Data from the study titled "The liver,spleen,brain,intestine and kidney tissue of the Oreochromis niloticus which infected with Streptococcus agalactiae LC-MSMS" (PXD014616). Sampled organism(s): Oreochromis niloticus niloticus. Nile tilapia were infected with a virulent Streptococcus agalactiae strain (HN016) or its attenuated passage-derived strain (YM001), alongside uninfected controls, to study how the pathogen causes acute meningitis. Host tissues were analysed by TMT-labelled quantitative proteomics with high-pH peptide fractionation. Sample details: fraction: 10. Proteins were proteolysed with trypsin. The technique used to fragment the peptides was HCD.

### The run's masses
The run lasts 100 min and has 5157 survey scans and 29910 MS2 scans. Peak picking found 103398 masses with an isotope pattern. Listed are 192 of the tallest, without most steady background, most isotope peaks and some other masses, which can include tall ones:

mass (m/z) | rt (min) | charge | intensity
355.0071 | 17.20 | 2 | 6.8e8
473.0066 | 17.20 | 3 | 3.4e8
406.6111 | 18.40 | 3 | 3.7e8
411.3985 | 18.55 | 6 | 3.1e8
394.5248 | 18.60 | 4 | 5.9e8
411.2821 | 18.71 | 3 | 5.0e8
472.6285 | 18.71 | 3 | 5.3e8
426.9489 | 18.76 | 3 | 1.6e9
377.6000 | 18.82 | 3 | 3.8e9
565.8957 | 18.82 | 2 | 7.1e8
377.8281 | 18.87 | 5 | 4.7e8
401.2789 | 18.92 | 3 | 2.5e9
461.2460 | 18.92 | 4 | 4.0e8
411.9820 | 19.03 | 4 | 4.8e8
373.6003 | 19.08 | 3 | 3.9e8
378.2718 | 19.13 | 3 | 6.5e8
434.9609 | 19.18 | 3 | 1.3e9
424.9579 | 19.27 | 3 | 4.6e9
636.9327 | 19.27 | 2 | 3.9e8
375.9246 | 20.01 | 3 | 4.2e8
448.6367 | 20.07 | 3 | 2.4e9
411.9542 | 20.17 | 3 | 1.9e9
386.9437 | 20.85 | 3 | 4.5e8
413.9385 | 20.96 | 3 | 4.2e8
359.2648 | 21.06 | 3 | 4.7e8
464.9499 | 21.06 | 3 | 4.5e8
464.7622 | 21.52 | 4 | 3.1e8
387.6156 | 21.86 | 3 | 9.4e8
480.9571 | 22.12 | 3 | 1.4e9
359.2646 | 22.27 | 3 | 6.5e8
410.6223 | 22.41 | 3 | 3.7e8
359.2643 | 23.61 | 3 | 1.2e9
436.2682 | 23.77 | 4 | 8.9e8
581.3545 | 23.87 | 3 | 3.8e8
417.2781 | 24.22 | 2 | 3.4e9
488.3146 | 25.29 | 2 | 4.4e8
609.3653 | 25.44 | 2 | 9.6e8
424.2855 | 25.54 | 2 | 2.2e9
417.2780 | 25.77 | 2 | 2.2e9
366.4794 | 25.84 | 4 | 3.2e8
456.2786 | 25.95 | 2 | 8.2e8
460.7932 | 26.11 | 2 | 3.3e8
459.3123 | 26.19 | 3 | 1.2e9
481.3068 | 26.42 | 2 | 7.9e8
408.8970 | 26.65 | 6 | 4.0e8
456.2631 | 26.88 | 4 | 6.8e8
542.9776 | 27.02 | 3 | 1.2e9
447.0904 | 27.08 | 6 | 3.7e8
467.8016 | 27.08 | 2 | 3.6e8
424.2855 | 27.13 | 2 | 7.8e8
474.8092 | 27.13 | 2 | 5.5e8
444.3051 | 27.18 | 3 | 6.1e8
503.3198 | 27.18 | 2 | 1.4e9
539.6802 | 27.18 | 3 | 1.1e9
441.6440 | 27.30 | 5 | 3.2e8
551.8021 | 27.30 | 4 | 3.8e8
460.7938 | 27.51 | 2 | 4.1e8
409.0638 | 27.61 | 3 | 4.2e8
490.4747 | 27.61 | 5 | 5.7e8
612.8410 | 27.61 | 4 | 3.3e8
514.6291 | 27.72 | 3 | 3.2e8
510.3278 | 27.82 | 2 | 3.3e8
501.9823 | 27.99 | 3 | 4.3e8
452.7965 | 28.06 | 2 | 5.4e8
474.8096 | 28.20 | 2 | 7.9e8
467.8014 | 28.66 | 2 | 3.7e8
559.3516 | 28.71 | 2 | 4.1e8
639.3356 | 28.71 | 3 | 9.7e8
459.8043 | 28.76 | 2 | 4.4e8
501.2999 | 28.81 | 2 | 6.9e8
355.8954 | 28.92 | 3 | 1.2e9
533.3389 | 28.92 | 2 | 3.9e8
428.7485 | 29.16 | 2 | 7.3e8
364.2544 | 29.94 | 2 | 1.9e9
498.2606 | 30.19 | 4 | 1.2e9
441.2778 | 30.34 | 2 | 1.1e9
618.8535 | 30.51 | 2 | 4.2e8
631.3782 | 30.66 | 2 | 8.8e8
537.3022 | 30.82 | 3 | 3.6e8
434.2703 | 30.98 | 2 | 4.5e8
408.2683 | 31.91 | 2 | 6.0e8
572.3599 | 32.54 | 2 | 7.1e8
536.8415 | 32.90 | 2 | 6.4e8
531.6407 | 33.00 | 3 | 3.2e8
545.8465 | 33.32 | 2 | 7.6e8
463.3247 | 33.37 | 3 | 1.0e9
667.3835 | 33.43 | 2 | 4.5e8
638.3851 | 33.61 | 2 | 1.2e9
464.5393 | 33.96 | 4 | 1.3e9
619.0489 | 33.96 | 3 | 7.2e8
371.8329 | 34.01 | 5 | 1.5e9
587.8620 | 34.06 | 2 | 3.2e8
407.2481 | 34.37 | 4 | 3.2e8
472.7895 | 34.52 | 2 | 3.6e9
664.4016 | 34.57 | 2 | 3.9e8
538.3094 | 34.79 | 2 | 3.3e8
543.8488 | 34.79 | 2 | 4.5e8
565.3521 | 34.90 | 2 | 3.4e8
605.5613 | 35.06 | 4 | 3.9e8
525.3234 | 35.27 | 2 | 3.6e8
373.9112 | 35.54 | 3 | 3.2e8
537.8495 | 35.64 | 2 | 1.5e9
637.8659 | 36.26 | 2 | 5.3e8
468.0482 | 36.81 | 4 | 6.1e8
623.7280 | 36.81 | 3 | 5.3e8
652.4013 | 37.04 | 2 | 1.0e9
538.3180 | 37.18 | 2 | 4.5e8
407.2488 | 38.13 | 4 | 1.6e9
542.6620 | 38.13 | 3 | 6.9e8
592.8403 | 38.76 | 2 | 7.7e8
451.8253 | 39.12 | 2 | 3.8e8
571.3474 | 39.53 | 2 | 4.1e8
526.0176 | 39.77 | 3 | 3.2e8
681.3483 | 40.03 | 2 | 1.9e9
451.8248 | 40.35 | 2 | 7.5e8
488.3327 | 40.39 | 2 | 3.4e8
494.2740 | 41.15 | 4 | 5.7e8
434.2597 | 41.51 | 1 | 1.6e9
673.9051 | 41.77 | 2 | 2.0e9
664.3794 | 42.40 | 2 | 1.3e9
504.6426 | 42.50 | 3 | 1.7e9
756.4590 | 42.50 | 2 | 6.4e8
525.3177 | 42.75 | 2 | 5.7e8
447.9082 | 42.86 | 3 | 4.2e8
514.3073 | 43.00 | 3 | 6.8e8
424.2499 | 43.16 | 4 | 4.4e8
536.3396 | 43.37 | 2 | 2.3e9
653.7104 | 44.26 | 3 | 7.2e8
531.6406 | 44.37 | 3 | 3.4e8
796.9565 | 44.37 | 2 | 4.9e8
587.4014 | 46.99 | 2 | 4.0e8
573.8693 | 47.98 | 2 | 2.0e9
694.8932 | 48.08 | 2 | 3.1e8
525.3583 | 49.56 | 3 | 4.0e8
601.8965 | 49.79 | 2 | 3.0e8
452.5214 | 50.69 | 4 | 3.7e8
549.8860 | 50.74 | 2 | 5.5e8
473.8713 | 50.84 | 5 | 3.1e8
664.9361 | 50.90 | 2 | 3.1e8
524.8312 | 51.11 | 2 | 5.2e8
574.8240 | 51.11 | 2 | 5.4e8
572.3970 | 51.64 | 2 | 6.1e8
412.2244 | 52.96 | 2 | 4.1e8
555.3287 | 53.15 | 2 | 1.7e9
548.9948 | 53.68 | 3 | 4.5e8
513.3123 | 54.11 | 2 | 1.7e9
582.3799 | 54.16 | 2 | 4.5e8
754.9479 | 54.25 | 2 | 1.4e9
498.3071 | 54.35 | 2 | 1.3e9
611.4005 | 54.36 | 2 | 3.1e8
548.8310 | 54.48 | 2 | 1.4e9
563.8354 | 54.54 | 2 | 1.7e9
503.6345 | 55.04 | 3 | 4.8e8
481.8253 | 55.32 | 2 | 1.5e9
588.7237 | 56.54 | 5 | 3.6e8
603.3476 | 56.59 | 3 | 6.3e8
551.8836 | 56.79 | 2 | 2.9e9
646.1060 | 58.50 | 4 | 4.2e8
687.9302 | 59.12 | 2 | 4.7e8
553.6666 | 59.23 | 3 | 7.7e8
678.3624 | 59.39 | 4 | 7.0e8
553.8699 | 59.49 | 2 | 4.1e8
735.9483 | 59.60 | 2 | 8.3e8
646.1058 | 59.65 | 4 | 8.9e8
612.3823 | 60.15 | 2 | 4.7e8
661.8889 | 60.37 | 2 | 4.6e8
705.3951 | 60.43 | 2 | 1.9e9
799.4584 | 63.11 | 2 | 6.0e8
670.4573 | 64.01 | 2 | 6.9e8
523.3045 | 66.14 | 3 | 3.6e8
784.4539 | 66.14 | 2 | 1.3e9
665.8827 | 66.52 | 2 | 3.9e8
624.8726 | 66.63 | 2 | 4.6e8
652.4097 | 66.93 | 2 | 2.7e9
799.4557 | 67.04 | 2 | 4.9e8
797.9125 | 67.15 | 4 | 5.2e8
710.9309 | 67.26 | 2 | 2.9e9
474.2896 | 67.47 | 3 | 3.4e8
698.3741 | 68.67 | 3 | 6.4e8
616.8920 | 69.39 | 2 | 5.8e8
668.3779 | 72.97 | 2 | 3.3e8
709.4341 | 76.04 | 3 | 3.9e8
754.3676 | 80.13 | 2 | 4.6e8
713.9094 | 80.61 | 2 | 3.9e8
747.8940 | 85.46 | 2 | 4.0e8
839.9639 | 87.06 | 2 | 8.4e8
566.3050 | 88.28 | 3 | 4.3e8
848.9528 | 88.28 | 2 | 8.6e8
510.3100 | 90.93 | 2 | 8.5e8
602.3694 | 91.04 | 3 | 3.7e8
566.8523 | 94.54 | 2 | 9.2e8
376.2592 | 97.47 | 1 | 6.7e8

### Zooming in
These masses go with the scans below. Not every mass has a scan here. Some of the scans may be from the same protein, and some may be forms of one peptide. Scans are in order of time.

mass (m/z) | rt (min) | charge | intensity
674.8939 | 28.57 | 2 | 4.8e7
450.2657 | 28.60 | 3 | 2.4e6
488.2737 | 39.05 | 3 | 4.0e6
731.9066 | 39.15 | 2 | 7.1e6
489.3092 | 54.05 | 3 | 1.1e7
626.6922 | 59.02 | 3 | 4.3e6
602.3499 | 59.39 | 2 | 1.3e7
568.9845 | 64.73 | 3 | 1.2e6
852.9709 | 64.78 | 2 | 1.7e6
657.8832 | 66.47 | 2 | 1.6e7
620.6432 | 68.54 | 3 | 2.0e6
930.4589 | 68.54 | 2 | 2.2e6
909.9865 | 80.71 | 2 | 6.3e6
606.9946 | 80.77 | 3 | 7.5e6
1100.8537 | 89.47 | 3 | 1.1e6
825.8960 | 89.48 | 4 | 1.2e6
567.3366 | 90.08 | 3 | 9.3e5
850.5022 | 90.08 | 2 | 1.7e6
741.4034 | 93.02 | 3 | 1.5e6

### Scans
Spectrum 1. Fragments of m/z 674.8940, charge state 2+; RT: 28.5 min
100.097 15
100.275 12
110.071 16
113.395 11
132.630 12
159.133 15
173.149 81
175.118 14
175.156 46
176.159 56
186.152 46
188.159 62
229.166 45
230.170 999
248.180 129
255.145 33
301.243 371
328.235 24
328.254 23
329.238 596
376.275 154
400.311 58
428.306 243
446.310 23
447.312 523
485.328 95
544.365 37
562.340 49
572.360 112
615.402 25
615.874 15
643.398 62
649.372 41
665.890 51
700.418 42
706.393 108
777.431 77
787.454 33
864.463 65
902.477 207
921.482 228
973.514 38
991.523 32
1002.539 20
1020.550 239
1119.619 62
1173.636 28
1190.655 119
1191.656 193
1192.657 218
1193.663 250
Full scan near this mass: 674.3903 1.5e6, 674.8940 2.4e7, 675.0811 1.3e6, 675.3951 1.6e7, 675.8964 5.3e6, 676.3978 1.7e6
Top hit: (tmt)-VVGSAGSDAK(tmt) 99%
From: Prostaglandin reductase 1 (PTGR1, A0A669DZH6)
Interpreted peaks:
| m/z | ion |
|---|---|
| 376.275 | y1+ |
| 447.312 | y2+ |
| 562.340 | y3+ |
| 649.372 | y4+ |
| 706.393 | y5+ |
| 777.431 | y6+ |
| 864.463 | y7+ |
| 921.482 | y8+ |
| 1020.550 | y9+ |
| 329.238 | b1+ |
| 428.306 | b2+ |
| 485.328 | b3+ |
| 572.360 | b4+ |
| 643.398 | b5+ |
| 700.418 | b6+ |
| 787.454 | b7+ |
| 902.477 | b8+ |
| 973.514 | b9+ |
| 1002.539 | y9-H2O+ |
| 301.243 | a1+ |
| 400.311 | a2+ |
| 544.365 | a4+ |
| 615.402 | a5+ |
| 665.890 | p-H2O++ |
| 230.170 | tag ion |

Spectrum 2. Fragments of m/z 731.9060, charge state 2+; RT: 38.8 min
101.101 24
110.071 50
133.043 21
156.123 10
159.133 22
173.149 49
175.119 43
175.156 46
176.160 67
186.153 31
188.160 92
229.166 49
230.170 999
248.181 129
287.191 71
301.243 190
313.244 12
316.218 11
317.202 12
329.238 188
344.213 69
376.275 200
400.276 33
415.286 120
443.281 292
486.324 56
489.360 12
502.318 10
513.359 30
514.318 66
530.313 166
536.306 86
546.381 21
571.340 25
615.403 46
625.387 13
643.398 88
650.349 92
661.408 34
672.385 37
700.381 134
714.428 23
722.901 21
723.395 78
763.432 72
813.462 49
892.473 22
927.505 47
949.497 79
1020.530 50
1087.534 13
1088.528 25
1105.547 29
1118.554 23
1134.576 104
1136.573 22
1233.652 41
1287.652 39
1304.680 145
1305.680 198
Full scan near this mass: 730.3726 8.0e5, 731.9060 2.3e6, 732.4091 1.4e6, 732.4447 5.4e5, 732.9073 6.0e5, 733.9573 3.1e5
Top hit: (tmt)-VNAGELNC(cam)K(tmt) 99%
From: inorganic diphosphatase (PPA1, A0A669F332)
Interpreted peaks:
| m/z | ion |
|---|---|
| 376.275 | y1+ |
| 536.306 | y2+ |
| 650.349 | y3+ |
| 763.432 | y4+ |
| 892.473 | y5+ |
| 949.497 | y6+ |
| 1020.530 | y7+ |
| 1134.576 | y8+ |
| 329.238 | b1+ |
| 443.281 | b2+ |
| 514.318 | b3+ |
| 571.340 | b4+ |
| 700.381 | b5+ |
| 813.462 | b6+ |
| 927.505 | b7+ |
| 1087.534 | b8+ |
| 301.243 | a1+ |
| 415.286 | a2+ |
| 486.324 | a3+ |
| 672.385 | a5+ |
| 722.901 | p-H2O++ |
| 723.395 | p-NH3++ |
| 133.043 | imm. C(cam) |
| 230.170 | tag ion |

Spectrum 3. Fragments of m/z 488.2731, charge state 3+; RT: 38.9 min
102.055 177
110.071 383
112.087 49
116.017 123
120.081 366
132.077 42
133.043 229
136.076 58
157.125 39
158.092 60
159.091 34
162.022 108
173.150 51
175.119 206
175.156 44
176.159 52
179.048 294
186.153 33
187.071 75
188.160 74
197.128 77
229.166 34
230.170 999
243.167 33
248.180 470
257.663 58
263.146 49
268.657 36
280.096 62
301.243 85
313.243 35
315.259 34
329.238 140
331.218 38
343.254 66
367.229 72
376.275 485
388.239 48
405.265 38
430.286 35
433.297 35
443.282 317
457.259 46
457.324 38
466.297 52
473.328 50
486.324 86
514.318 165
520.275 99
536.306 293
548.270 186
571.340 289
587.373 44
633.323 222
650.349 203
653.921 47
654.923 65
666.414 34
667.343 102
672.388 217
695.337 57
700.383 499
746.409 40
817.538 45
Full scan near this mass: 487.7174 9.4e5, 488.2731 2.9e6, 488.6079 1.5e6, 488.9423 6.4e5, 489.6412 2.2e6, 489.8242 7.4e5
Same neutral mass as scan 2, at another charge and at about the same time. Shared peaks include that scan's b1+, b2+, b3+, b4+, b5+, y1+, y2+ and y3+.
Top hit: (tmt)-VNAGELNC(cam)K(tmt) 99%
From: inorganic diphosphatase (PPA1, A0A669F332)
Interpreted peaks:
| m/z | ion |
|---|---|
| 376.275 | y1+ |
| 536.306 | y2+ |
| 268.657 | y2++ |
| 650.349 | y3+ |
| 329.238 | b1+ |
| 443.282 | b2+ |
| 514.318 | b3+ |
| 571.340 | b4+ |
| 700.383 | b5+ |
| 633.323 | y3-NH3+ |
| 746.409 | y4-NH3+ |
| 301.243 | a1+ |
| 486.324 | a3+ |
| 672.388 | a5+ |
| 102.055 | imm. E |
| 133.043 | imm. C(cam) |
| 230.170 | tag ion |

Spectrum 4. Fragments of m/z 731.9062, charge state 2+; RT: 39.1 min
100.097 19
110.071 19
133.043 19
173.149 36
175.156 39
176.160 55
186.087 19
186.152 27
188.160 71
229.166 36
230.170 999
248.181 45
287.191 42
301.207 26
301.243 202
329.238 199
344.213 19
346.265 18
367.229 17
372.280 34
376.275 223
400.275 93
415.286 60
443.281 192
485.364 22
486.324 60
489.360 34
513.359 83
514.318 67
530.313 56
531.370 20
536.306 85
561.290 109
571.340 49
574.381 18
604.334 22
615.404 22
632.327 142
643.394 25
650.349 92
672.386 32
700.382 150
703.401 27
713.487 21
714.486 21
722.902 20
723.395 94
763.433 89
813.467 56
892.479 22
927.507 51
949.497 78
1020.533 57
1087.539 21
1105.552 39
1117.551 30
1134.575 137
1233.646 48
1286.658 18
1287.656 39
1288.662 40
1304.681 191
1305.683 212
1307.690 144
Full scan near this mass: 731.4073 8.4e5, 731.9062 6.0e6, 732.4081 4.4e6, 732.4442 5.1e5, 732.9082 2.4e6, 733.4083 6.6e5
The same neutral mass as scan 3, in a different charge state and at about the same time. The peaks in common include that scan's b1+, b2+, b3+, b4+, b5+, y1+, y2+ and y3+.
Top hit: (tmt)-VNAGELNC(cam)K(tmt) 99%
From: inorganic diphosphatase (PPA1, A0A669F332)
Interpreted peaks:
| m/z | ion |
|---|---|
| 376.275 | y1+ |
| 536.306 | y2+ |
| 650.349 | y3+ |
| 763.433 | y4+ |
| 892.479 | y5+ |
| 949.497 | y6+ |
| 1020.533 | y7+ |
| 1134.575 | y8+ |
| 329.238 | b1+ |
| 443.281 | b2+ |
| 514.318 | b3+ |
| 571.340 | b4+ |
| 700.382 | b5+ |
| 813.467 | b6+ |
| 927.507 | b7+ |
| 1087.539 | b8+ |
| 1117.551 | y8-NH3+ |
| 301.243 | a1+ |
| 415.286 | a2+ |
| 486.324 | a3+ |
| 672.386 | a5+ |
| 722.902 | p-H2O++ |
| 723.395 | p-NH3++ |
| 186.087 | internal-NA |
| 133.043 | imm. C(cam) |
| 230.170 | tag ion |

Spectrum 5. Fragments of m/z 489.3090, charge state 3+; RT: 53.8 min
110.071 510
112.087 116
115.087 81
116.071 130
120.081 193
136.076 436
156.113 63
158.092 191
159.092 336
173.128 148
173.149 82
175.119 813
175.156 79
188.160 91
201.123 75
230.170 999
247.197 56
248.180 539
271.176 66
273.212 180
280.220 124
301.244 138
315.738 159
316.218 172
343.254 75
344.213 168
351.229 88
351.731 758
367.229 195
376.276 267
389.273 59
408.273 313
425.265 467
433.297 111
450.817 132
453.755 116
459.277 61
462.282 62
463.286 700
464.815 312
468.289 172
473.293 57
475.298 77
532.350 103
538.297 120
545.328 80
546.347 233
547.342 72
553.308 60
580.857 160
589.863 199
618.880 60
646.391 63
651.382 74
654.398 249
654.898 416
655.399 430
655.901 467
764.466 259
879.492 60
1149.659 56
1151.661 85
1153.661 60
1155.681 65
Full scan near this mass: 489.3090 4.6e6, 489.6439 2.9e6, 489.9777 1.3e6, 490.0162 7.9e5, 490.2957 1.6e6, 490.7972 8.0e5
Top hit: (tmt)-K(tmt)DLLYSIR 99%
From: Large ribosomal subunit protein uL29 (RPL35, A0A669DQU4)
Interpreted peaks:
| m/z | ion |
|---|---|
| 175.119 | y1+ |
| 538.297 | y4+ |
| 651.382 | y5+ |
| 764.466 | y6+ |
| 879.492 | y7+ |
| 351.731 | b2++ |
| 408.273 | b3++ |
| 464.815 | b4++ |
| 546.347 | b5++ |
| 589.863 | b6++ |
| 158.092 | y1-NH3+ |
| 271.176 | y2-NH3+ |
| 580.857 | b6-H2O++ |
| 112.087 | imm. R-NH3 |
| 136.076 | imm. Y |
| 230.170 | tag ion |

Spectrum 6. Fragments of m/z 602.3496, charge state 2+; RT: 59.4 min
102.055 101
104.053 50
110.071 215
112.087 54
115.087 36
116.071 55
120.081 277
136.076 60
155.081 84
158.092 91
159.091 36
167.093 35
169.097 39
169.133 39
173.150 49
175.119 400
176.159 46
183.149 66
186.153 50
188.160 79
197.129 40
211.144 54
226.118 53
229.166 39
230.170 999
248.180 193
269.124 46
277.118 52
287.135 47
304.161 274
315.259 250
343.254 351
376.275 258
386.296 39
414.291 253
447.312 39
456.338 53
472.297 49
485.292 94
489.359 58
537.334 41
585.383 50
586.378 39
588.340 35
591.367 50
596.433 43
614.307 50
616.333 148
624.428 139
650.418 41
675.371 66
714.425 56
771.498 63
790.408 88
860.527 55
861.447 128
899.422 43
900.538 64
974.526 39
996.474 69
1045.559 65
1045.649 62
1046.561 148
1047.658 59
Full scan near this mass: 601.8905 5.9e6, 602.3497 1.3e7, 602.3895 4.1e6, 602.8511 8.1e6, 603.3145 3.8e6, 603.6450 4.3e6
Top hit: (tmt)-IAPIFEER 99%
From: Alpha-L-fucosidase (FUCA2, I3IVT2)
Interpreted peaks:
| m/z | ion |
|---|---|
| 175.119 | y1+ |
| 304.161 | y2+ |
| 790.408 | y6+ |
| 861.447 | y7+ |
| 343.254 | b1+ |
| 414.291 | b2+ |
| 624.428 | b4+ |
| 771.498 | b5+ |
| 900.538 | b6+ |
| 158.092 | y1-NH3+ |
| 287.135 | y2-NH3+ |
| 315.259 | a1+ |
| 386.296 | a2+ |
| 596.433 | a4+ |
| 102.055 | imm. E |
| 112.087 | imm. R-NH3 |
| 120.081 | imm. F |
| 230.170 | tag ion |

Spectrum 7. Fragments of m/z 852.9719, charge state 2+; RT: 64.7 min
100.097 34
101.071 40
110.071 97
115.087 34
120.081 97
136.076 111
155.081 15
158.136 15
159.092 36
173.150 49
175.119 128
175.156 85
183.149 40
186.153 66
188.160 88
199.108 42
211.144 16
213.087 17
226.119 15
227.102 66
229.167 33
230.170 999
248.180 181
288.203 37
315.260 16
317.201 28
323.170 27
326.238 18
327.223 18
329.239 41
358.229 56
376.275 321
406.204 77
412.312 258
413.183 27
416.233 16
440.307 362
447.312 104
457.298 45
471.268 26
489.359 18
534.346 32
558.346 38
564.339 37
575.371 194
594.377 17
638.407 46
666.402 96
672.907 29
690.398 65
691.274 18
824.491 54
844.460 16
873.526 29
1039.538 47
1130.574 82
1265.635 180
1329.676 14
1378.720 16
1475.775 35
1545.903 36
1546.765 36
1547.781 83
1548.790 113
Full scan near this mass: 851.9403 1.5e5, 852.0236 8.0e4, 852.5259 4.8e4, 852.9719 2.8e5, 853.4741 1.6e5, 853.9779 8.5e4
Top hit: (tmt)-PLPEWYDQAK(tmt) 99%
From: Alpha-L-fucosidase (FUCA2, I3IVT2)
Interpreted peaks:
| m/z | ion |
|---|---|
| 376.275 | y1+ |
| 447.312 | y2+ |
| 575.371 | y3+ |
| 690.398 | y4+ |
| 1039.538 | y6+ |
| 1265.635 | y8+ |
| 1378.720 | y9+ |
| 327.223 | b1+ |
| 440.307 | b2+ |
| 666.402 | b4+ |
| 1130.574 | b7+ |
| 1329.676 | b9+ |
| 558.346 | y3-NH3+ |
| 412.312 | a2+ |
| 638.407 | a4+ |
| 844.460 | p-NH3++ |
| 413.183 | internal-PEW |
| 691.274 | internal-PEWYD |
| 101.071 | imm. Q |
| 136.076 | imm. Y |
| 159.092 | imm. W |
| 230.170 | tag ion |

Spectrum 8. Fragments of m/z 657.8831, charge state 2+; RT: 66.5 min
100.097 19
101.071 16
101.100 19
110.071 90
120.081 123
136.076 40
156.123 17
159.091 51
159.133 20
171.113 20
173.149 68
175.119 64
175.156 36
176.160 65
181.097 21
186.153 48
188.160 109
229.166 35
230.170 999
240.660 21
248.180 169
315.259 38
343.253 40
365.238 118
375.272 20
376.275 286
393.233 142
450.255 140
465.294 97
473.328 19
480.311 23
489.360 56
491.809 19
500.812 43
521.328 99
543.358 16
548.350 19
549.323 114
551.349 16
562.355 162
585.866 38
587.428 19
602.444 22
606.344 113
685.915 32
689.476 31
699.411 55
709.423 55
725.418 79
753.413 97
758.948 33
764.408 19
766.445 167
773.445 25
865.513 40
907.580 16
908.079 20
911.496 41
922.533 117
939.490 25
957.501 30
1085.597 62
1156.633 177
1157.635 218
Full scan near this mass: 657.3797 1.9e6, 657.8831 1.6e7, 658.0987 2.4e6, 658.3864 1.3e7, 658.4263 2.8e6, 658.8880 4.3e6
Top hit: (tmt)-YGVGFWK(tmt) 85%; else something else 15%
Interpreted peaks:
| m/z | ion |
|---|---|
| 376.275 | y1+ |
| 562.355 | y2+ |
| 709.423 | y3+ |
| 766.445 | y4+ |
| 865.513 | y5+ |
| 922.533 | y6+ |
| 393.233 | b1+ |
| 450.255 | b2+ |
| 549.323 | b3+ |
| 606.344 | b4+ |
| 753.413 | b5+ |
| 939.490 | b6+ |
| 365.238 | a1+ |
| 521.328 | a3+ |
| 725.418 | a5+ |
| 911.496 | a6+ |
| 120.081 | imm. F |
| 136.076 | imm. Y |
| 159.091 | imm. W |
| 230.170 | tag ion |

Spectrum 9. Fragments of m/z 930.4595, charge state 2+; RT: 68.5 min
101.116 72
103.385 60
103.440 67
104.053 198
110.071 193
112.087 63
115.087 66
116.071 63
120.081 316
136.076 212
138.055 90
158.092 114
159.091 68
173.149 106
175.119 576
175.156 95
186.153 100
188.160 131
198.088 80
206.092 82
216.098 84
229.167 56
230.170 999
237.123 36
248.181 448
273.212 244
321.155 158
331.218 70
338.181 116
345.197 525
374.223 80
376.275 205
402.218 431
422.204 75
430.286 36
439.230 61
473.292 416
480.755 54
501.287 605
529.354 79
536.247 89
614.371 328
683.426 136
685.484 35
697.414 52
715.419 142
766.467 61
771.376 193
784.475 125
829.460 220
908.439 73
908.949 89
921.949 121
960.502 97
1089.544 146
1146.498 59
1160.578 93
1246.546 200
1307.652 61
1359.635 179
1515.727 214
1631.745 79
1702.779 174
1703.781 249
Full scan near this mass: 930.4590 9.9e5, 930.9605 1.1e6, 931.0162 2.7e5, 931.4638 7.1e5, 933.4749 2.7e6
Top hit: (tmt)-DGVITNMEAFNTYR 99%
From: Ssu-2 homolog, related sequence 1 (ssuh2rs1, I3KL95)
Interpreted peaks:
| m/z | ion |
|---|---|
| 175.119 | y1+ |
| 338.181 | y2+ |
| 439.230 | y3+ |
| 771.376 | y6+ |
| 1246.546 | y10+ |
| 1359.635 | y11+ |
| 1515.727 | y13+ |
| 345.197 | b1+ |
| 402.218 | b2+ |
| 501.287 | b3+ |
| 614.371 | b4+ |
| 715.419 | b5+ |
| 829.460 | b6+ |
| 960.502 | b7+ |
| 1089.544 | b8+ |
| 1160.578 | b9+ |
| 1307.652 | b10+ |
| 158.092 | y1-NH3+ |
| 321.155 | y2-NH3+ |
| 422.204 | y3-NH3+ |
| 536.247 | y4-NH3+ |
| 697.414 | b5-H2O+ |
| 374.223 | a2+ |
| 473.292 | a3+ |
| 921.949 | p-NH3++ |
| 198.088 | internal-TN-H2O |
| 216.098 | internal-TN |
| 104.053 | imm. M |
| 112.087 | imm. R-NH3 |
| 120.081 | imm. F |
| 136.076 | imm. Y |
| 230.170 | tag ion |

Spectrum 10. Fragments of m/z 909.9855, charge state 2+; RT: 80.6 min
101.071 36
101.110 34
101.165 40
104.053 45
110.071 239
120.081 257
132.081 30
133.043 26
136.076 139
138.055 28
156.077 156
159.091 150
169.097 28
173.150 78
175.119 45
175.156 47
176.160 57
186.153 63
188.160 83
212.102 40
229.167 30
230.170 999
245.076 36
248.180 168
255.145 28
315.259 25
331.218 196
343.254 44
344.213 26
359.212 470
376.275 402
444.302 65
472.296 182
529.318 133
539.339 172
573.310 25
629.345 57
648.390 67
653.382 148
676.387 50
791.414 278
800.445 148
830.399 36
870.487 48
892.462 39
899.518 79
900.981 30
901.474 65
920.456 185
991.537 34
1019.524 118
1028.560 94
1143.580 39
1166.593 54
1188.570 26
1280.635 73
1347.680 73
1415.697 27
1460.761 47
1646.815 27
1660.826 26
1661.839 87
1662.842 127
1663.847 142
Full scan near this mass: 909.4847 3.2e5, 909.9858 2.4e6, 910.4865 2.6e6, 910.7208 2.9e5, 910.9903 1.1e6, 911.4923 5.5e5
Top hit: (tmt)-ELGFDEVFNYK(tmt) 99%
From: Prostaglandin reductase 1 (PTGR1, A0A669DZH6)
Interpreted peaks:
| m/z | ion |
|---|---|
| 376.275 | y1+ |
| 539.339 | y2+ |
| 653.382 | y3+ |
| 800.445 | y4+ |
| 899.518 | y5+ |
| 1028.560 | y6+ |
| 1143.580 | y7+ |
| 1347.680 | y9+ |
| 1460.761 | y10+ |
| 359.212 | b1+ |
| 472.296 | b2+ |
| 529.318 | b3+ |
| 676.387 | b4+ |
| 791.414 | b5+ |
| 920.456 | b6+ |
| 1019.524 | b7+ |
| 1166.593 | b8+ |
| 1280.635 | b9+ |
| 331.218 | a1+ |
| 444.302 | a2+ |
| 648.390 | a4+ |
| 892.462 | a6+ |
| 900.981 | p-H2O++ |
| 901.474 | p-NH3++ |
| 245.076 | internal-DE |
| 120.081 | imm. F |
| 136.076 | imm. Y |
| 230.170 | tag ion |

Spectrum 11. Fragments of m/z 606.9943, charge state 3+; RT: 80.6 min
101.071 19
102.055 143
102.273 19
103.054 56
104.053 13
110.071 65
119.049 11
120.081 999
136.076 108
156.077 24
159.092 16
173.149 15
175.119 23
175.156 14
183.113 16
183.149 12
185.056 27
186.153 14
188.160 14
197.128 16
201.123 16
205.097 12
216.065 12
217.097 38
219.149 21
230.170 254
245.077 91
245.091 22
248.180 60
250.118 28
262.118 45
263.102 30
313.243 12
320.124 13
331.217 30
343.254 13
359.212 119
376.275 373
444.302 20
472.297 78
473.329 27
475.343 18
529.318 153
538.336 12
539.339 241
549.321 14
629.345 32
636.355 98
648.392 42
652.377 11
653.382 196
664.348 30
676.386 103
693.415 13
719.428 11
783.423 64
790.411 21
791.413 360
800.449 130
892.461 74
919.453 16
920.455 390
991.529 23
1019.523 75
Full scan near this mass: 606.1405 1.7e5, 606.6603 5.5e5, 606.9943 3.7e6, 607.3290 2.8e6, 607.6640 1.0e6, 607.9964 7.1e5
The same neutral mass as scan 10, at another charge and at about the same time. Recurring here: that scan's b4+, b5+, b6+, b7+, y1+, y2+, y3+ and y4+.
Top hit: (tmt)-ELGFDEVFNYK(tmt) 99%
From: Prostaglandin reductase 1 (PTGR1, A0A669DZH6)
Interpreted peaks:
| m/z | ion |
|---|---|
| 376.275 | y1+ |
| 539.339 | y2+ |
| 653.382 | y3+ |
| 800.449 | y4+ |
| 359.212 | b1+ |
| 472.297 | b2+ |
| 529.318 | b3+ |
| 676.386 | b4+ |
| 791.413 | b5+ |
| 920.455 | b6+ |
| 1019.523 | b7+ |
| 636.355 | y3-NH3+ |
| 783.423 | y4-NH3+ |
| 331.217 | a1+ |
| 444.302 | a2+ |
| 648.392 | a4+ |
| 892.461 | a6+ |
| 991.529 | a7+ |
| 205.097 | internal-GF |
| 245.077 | internal-DE |
| 262.118 | internal-FN |
| 263.102 | internal-FD |
| 320.124 | internal-GFD |
| 102.055 | imm. E |
| 120.081 | imm. F |
| 136.076 | imm. Y |
| 230.170 | tag ion |

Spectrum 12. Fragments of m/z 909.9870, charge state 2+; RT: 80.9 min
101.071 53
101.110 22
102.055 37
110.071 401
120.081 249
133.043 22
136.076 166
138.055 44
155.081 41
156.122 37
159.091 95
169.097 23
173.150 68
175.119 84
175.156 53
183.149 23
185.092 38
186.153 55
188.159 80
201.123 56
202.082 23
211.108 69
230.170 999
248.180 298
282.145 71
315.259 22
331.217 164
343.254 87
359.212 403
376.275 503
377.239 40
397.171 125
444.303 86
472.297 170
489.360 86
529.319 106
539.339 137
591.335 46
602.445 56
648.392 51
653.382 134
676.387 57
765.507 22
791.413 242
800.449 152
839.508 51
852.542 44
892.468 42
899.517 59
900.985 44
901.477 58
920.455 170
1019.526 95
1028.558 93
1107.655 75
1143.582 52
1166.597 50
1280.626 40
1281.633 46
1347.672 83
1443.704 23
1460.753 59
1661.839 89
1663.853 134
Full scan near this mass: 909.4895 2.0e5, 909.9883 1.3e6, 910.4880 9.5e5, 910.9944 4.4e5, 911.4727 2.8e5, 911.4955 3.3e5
Same neutral mass as scan 11, at another charge and at about the same time. Shared peaks include that scan's b4+, b5+, b6+, b7+, y1+, y2+, y3+ and y4+.
Top hit: (tmt)-ELGFDEVFNYK(tmt) 99%
From: Prostaglandin reductase 1 (PTGR1, A0A669DZH6)
Interpreted peaks:
| m/z | ion |
|---|---|
| 376.275 | y1+ |
| 539.339 | y2+ |
| 653.382 | y3+ |
| 800.449 | y4+ |
| 899.517 | y5+ |
| 1028.558 | y6+ |
| 1143.582 | y7+ |
| 1347.672 | y9+ |
| 1460.753 | y10+ |
| 359.212 | b1+ |
| 472.297 | b2+ |
| 529.319 | b3+ |
| 676.387 | b4+ |
| 791.413 | b5+ |
| 920.455 | b6+ |
| 1019.526 | b7+ |
| 1166.597 | b8+ |
| 1280.626 | b9+ |
| 1443.704 | b10+ |
| 331.217 | a1+ |
| 444.303 | a2+ |
| 648.392 | a4+ |
| 900.985 | p-H2O++ |
| 901.477 | p-NH3++ |
| 102.055 | imm. E |
| 120.081 | imm. F |
| 136.076 | imm. Y |
| 230.170 | tag ion |
| 1281.633 | b9+ 13C |

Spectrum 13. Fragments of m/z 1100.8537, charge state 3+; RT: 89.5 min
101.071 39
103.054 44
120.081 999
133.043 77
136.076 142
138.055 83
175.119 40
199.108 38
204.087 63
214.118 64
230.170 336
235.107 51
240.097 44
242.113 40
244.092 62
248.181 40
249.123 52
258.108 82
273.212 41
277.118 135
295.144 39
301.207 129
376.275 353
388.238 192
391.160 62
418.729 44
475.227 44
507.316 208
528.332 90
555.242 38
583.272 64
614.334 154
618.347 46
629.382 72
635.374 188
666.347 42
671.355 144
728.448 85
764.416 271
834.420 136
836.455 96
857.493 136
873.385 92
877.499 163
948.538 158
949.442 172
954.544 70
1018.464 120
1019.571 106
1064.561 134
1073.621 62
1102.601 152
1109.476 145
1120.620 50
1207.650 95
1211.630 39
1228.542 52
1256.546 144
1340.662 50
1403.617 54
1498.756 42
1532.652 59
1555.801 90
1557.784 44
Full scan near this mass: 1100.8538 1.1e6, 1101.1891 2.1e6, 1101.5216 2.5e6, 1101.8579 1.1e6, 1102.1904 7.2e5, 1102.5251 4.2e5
Top hit: (tmt)-ASPEGYDC(cam)FFENVGGSFSTAALEQMK(tmt) 99%
From: a variant or close relative of Prostaglandin reductase 1 (PTGR1, A0A669DZH6)
Interpreted peaks:
| m/z | ion |
|---|---|
| 376.275 | y1+ |
| 507.316 | y2+ |
| 635.374 | y3+ |
| 764.416 | y4+ |
| 877.499 | y5+ |
| 948.538 | y6+ |
| 1019.571 | y7+ |
| 1120.620 | y8+ |
| 1207.650 | y9+ |
| 1555.801 | y13+ |
| 301.207 | b1+ |
| 388.238 | b2+ |
| 614.334 | b4+ |
| 671.355 | b5+ |
| 834.420 | b6+ |
| 949.442 | b7+ |
| 1109.476 | b8+ |
| 1256.546 | b9+ |
| 1403.617 | b10+ |
| 1532.652 | b11+ |
| 618.347 | y3-NH3+ |
| 273.212 | a1+ |
| 1228.542 | a9+ |
| 214.118 | internal-NV |
| 235.107 | internal-SF |
| 240.097 | internal-EQ-H2O |
| 244.092 | internal-EN |
| 249.123 | internal-FE-CO |
| 258.108 | internal-EQ |
| 277.118 | internal-FE |
| 295.144 | internal-FF |
| 391.160 | internal-FEN |
| 101.071 | imm. Q |
| 120.081 | imm. F |
| 133.043 | imm. C(cam) |
| 136.076 | imm. Y |
| 230.170 | tag ion |

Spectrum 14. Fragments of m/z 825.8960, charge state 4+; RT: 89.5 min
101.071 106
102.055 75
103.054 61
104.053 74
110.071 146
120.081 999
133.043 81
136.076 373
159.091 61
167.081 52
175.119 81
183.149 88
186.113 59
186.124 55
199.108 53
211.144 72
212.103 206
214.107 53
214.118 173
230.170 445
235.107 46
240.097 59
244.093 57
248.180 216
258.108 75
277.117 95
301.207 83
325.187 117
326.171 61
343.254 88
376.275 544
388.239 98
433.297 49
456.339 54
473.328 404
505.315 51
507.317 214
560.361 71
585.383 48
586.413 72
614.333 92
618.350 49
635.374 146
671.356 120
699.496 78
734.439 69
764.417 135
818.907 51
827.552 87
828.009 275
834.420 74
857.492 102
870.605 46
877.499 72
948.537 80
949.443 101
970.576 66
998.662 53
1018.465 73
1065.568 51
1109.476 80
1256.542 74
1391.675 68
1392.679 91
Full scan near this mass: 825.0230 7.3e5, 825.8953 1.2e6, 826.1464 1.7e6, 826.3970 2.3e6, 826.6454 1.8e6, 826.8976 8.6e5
The same neutral mass as scan 13, in a different charge state and at about the same time. Shared peaks include that scan's b8+, b9+, y1+, y2+, y3+, y4+, y5+ and y6+.
Top hit: (tmt)-ASPEGYDC(cam)FFENVGGSFSTAALEQMK(tmt) 99%
From: a variant or close relative of Prostaglandin reductase 1 (PTGR1, A0A669DZH6)
Interpreted peaks:
| m/z | ion |
|---|---|
| 376.275 | y1+ |
| 507.317 | y2+ |
| 635.374 | y3+ |
| 764.417 | y4+ |
| 877.499 | y5+ |
| 948.537 | y6+ |
| 301.207 | b1+ |
| 388.239 | b2+ |
| 614.333 | b4+ |
| 671.356 | b5+ |
| 834.420 | b6+ |
| 949.443 | b7+ |
| 1109.476 | b8+ |
| 1256.542 | b9+ |
| 618.350 | y3-NH3+ |
| 186.124 | internal-NV-CO |
| 214.118 | internal-NV |
| 235.107 | internal-SF |
| 240.097 | internal-EQ-H2O |
| 244.093 | internal-EN |
| 258.108 | internal-EQ |
| 277.117 | internal-FE |
| 101.071 | imm. Q |
| 102.055 | imm. E |
| 104.053 | imm. M |
| 120.081 | imm. F |
| 133.043 | imm. C(cam) |
| 136.076 | imm. Y |
| 230.170 | tag ion |

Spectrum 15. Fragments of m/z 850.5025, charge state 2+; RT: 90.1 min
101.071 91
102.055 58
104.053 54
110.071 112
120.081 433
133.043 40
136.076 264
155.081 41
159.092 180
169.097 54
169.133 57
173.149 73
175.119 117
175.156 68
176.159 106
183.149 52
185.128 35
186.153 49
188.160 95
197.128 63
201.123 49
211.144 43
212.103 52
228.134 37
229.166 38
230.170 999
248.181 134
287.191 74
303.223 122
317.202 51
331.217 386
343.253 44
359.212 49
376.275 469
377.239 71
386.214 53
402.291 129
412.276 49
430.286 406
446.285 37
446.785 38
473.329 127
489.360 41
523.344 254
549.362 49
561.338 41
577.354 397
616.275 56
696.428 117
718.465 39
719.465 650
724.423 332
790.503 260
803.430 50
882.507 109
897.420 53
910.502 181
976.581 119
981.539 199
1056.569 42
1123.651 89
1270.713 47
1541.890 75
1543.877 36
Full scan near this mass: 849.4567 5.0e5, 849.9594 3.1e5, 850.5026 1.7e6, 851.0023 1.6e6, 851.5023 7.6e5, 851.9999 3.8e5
Top hit: (tmt)-TVFFWAPVFK(tmt) 99%
From: Mitochondrial pyruvate carrier (MPC2, A0A669DBF3)
Interpreted peaks:
| m/z | ion |
|---|---|
| 376.275 | y1+ |
| 523.344 | y2+ |
| 719.465 | y4+ |
| 790.503 | y5+ |
| 976.581 | y6+ |
| 1123.651 | y7+ |
| 1270.713 | y8+ |
| 331.217 | b1+ |
| 430.286 | b2+ |
| 577.354 | b3+ |
| 724.423 | b4+ |
| 910.502 | b5+ |
| 981.539 | b6+ |
| 412.276 | b2-H2O+ |
| 303.223 | a1+ |
| 402.291 | a2+ |
| 549.362 | a3+ |
| 696.428 | a4+ |
| 882.507 | a5+ |
| 169.097 | internal-AP |
| 169.133 | internal-PV-CO |
| 197.128 | internal-PV |
| 120.081 | imm. F |
| 159.092 | imm. W |
| 230.170 | tag ion |

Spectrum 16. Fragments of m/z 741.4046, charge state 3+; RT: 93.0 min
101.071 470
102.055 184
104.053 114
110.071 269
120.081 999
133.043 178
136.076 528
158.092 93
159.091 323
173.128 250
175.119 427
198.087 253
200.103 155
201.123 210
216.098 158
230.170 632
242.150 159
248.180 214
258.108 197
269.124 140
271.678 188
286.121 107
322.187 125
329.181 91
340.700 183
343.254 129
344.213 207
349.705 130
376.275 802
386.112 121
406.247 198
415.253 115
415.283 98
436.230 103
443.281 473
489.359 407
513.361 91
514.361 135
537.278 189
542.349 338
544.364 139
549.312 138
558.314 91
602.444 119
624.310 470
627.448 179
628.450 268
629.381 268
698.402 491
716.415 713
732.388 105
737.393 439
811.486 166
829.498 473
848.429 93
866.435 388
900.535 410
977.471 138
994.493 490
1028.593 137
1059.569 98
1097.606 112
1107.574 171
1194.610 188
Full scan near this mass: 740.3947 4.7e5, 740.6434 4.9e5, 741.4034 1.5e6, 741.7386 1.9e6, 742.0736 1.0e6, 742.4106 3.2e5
Top hit: (tmt)-NVVSSLAQSLQELSTNFR 99%
From: Syntaxin-16 (STX16, I3KSY3)
Interpreted peaks:
| m/z | ion |
|---|---|
| 175.119 | y1+ |
| 322.187 | y2+ |
| 436.230 | y3+ |
| 537.278 | y4+ |
| 624.310 | y5+ |
| 737.393 | y6+ |
| 866.435 | y7+ |
| 994.493 | y8+ |
| 1107.574 | y9+ |
| 1194.610 | y10+ |
| 344.213 | b1+ |
| 443.281 | b2+ |
| 542.349 | b3+ |
| 629.381 | b4+ |
| 716.415 | b5+ |
| 829.498 | b6+ |
| 900.535 | b7+ |
| 1028.593 | b8+ |
| 158.092 | y1-NH3+ |
| 848.429 | y7-H2O+ |
| 977.471 | y8-NH3+ |
| 698.402 | b5-H2O+ |
| 811.486 | b6-H2O+ |
| 1097.606 | b9-H2O+ |
| 415.283 | a2+ |
| 173.128 | internal-SL-CO |
| 198.087 | internal-QS-H2O |
| 200.103 | internal-AQ |
| 201.123 | internal-SL |
| 216.098 | internal-QS |
| 242.150 | internal-LQ |
| 258.108 | internal-QE |
| 329.181 | internal-QSL |
| 101.071 | imm. Q |
| 102.055 | imm. E |
| 120.081 | imm. F |
| 230.170 | tag ion |

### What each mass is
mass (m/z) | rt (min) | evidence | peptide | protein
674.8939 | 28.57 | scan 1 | (tmt)-VVGSAGSDAK(tmt) | PTGR1
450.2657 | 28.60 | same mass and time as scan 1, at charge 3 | (tmt)-VVGSAGSDAK(tmt) | PTGR1
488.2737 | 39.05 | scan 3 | (tmt)-VNAGELNC(cam)K(tmt) | PPA1
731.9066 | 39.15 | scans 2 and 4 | (tmt)-VNAGELNC(cam)K(tmt) | PPA1
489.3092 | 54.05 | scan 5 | (tmt)-K(tmt)DLLYSIR | RPL35
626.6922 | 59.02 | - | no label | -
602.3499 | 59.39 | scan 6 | (tmt)-IAPIFEER | FUCA2
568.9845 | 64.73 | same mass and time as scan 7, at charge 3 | (tmt)-PLPEWYDQAK(tmt) | FUCA2
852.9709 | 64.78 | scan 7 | (tmt)-PLPEWYDQAK(tmt) | FUCA2
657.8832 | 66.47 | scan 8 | (tmt)-YGVGFWK(tmt) | -
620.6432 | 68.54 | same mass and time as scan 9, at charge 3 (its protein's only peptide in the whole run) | (tmt)-DGVITNMEAFNTYR | ssuh2rs1 (rests on one peptide)
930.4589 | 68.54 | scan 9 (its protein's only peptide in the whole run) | (tmt)-DGVITNMEAFNTYR | ssuh2rs1 (rests on one peptide)
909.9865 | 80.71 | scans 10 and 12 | (tmt)-ELGFDEVFNYK(tmt) | PTGR1
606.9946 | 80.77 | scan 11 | (tmt)-ELGFDEVFNYK(tmt) | PTGR1
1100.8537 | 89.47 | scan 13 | (tmt)-ASPEGYDC(cam)FFENVGGSFSTAALEQMK(tmt) | a variant or close relative of PTGR1
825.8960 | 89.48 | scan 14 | (tmt)-ASPEGYDC(cam)FFENVGGSFSTAALEQMK(tmt) | a variant or close relative of PTGR1
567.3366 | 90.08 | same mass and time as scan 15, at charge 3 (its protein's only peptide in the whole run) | (tmt)-TVFFWAPVFK(tmt) | MPC2 (rests on one peptide)
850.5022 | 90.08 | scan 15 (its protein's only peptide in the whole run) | (tmt)-TVFFWAPVFK(tmt) | MPC2 (rests on one peptide)
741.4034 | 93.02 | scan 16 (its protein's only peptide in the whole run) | (tmt)-NVVSSLAQSLQELSTNFR | STX16 (rests on one peptide)

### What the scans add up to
- Scans 1, 10, 11, 12, 13 and 14: 3 peptides of Prostaglandin reductase 1 (PTGR1, A0A669DZH6) or of its close relatives.
- Scans 6 and 7: 2 peptides of Alpha-L-fucosidase (FUCA2, I3IVT2). These scans cover residues 34-43 and 334-341 of its 454 residues.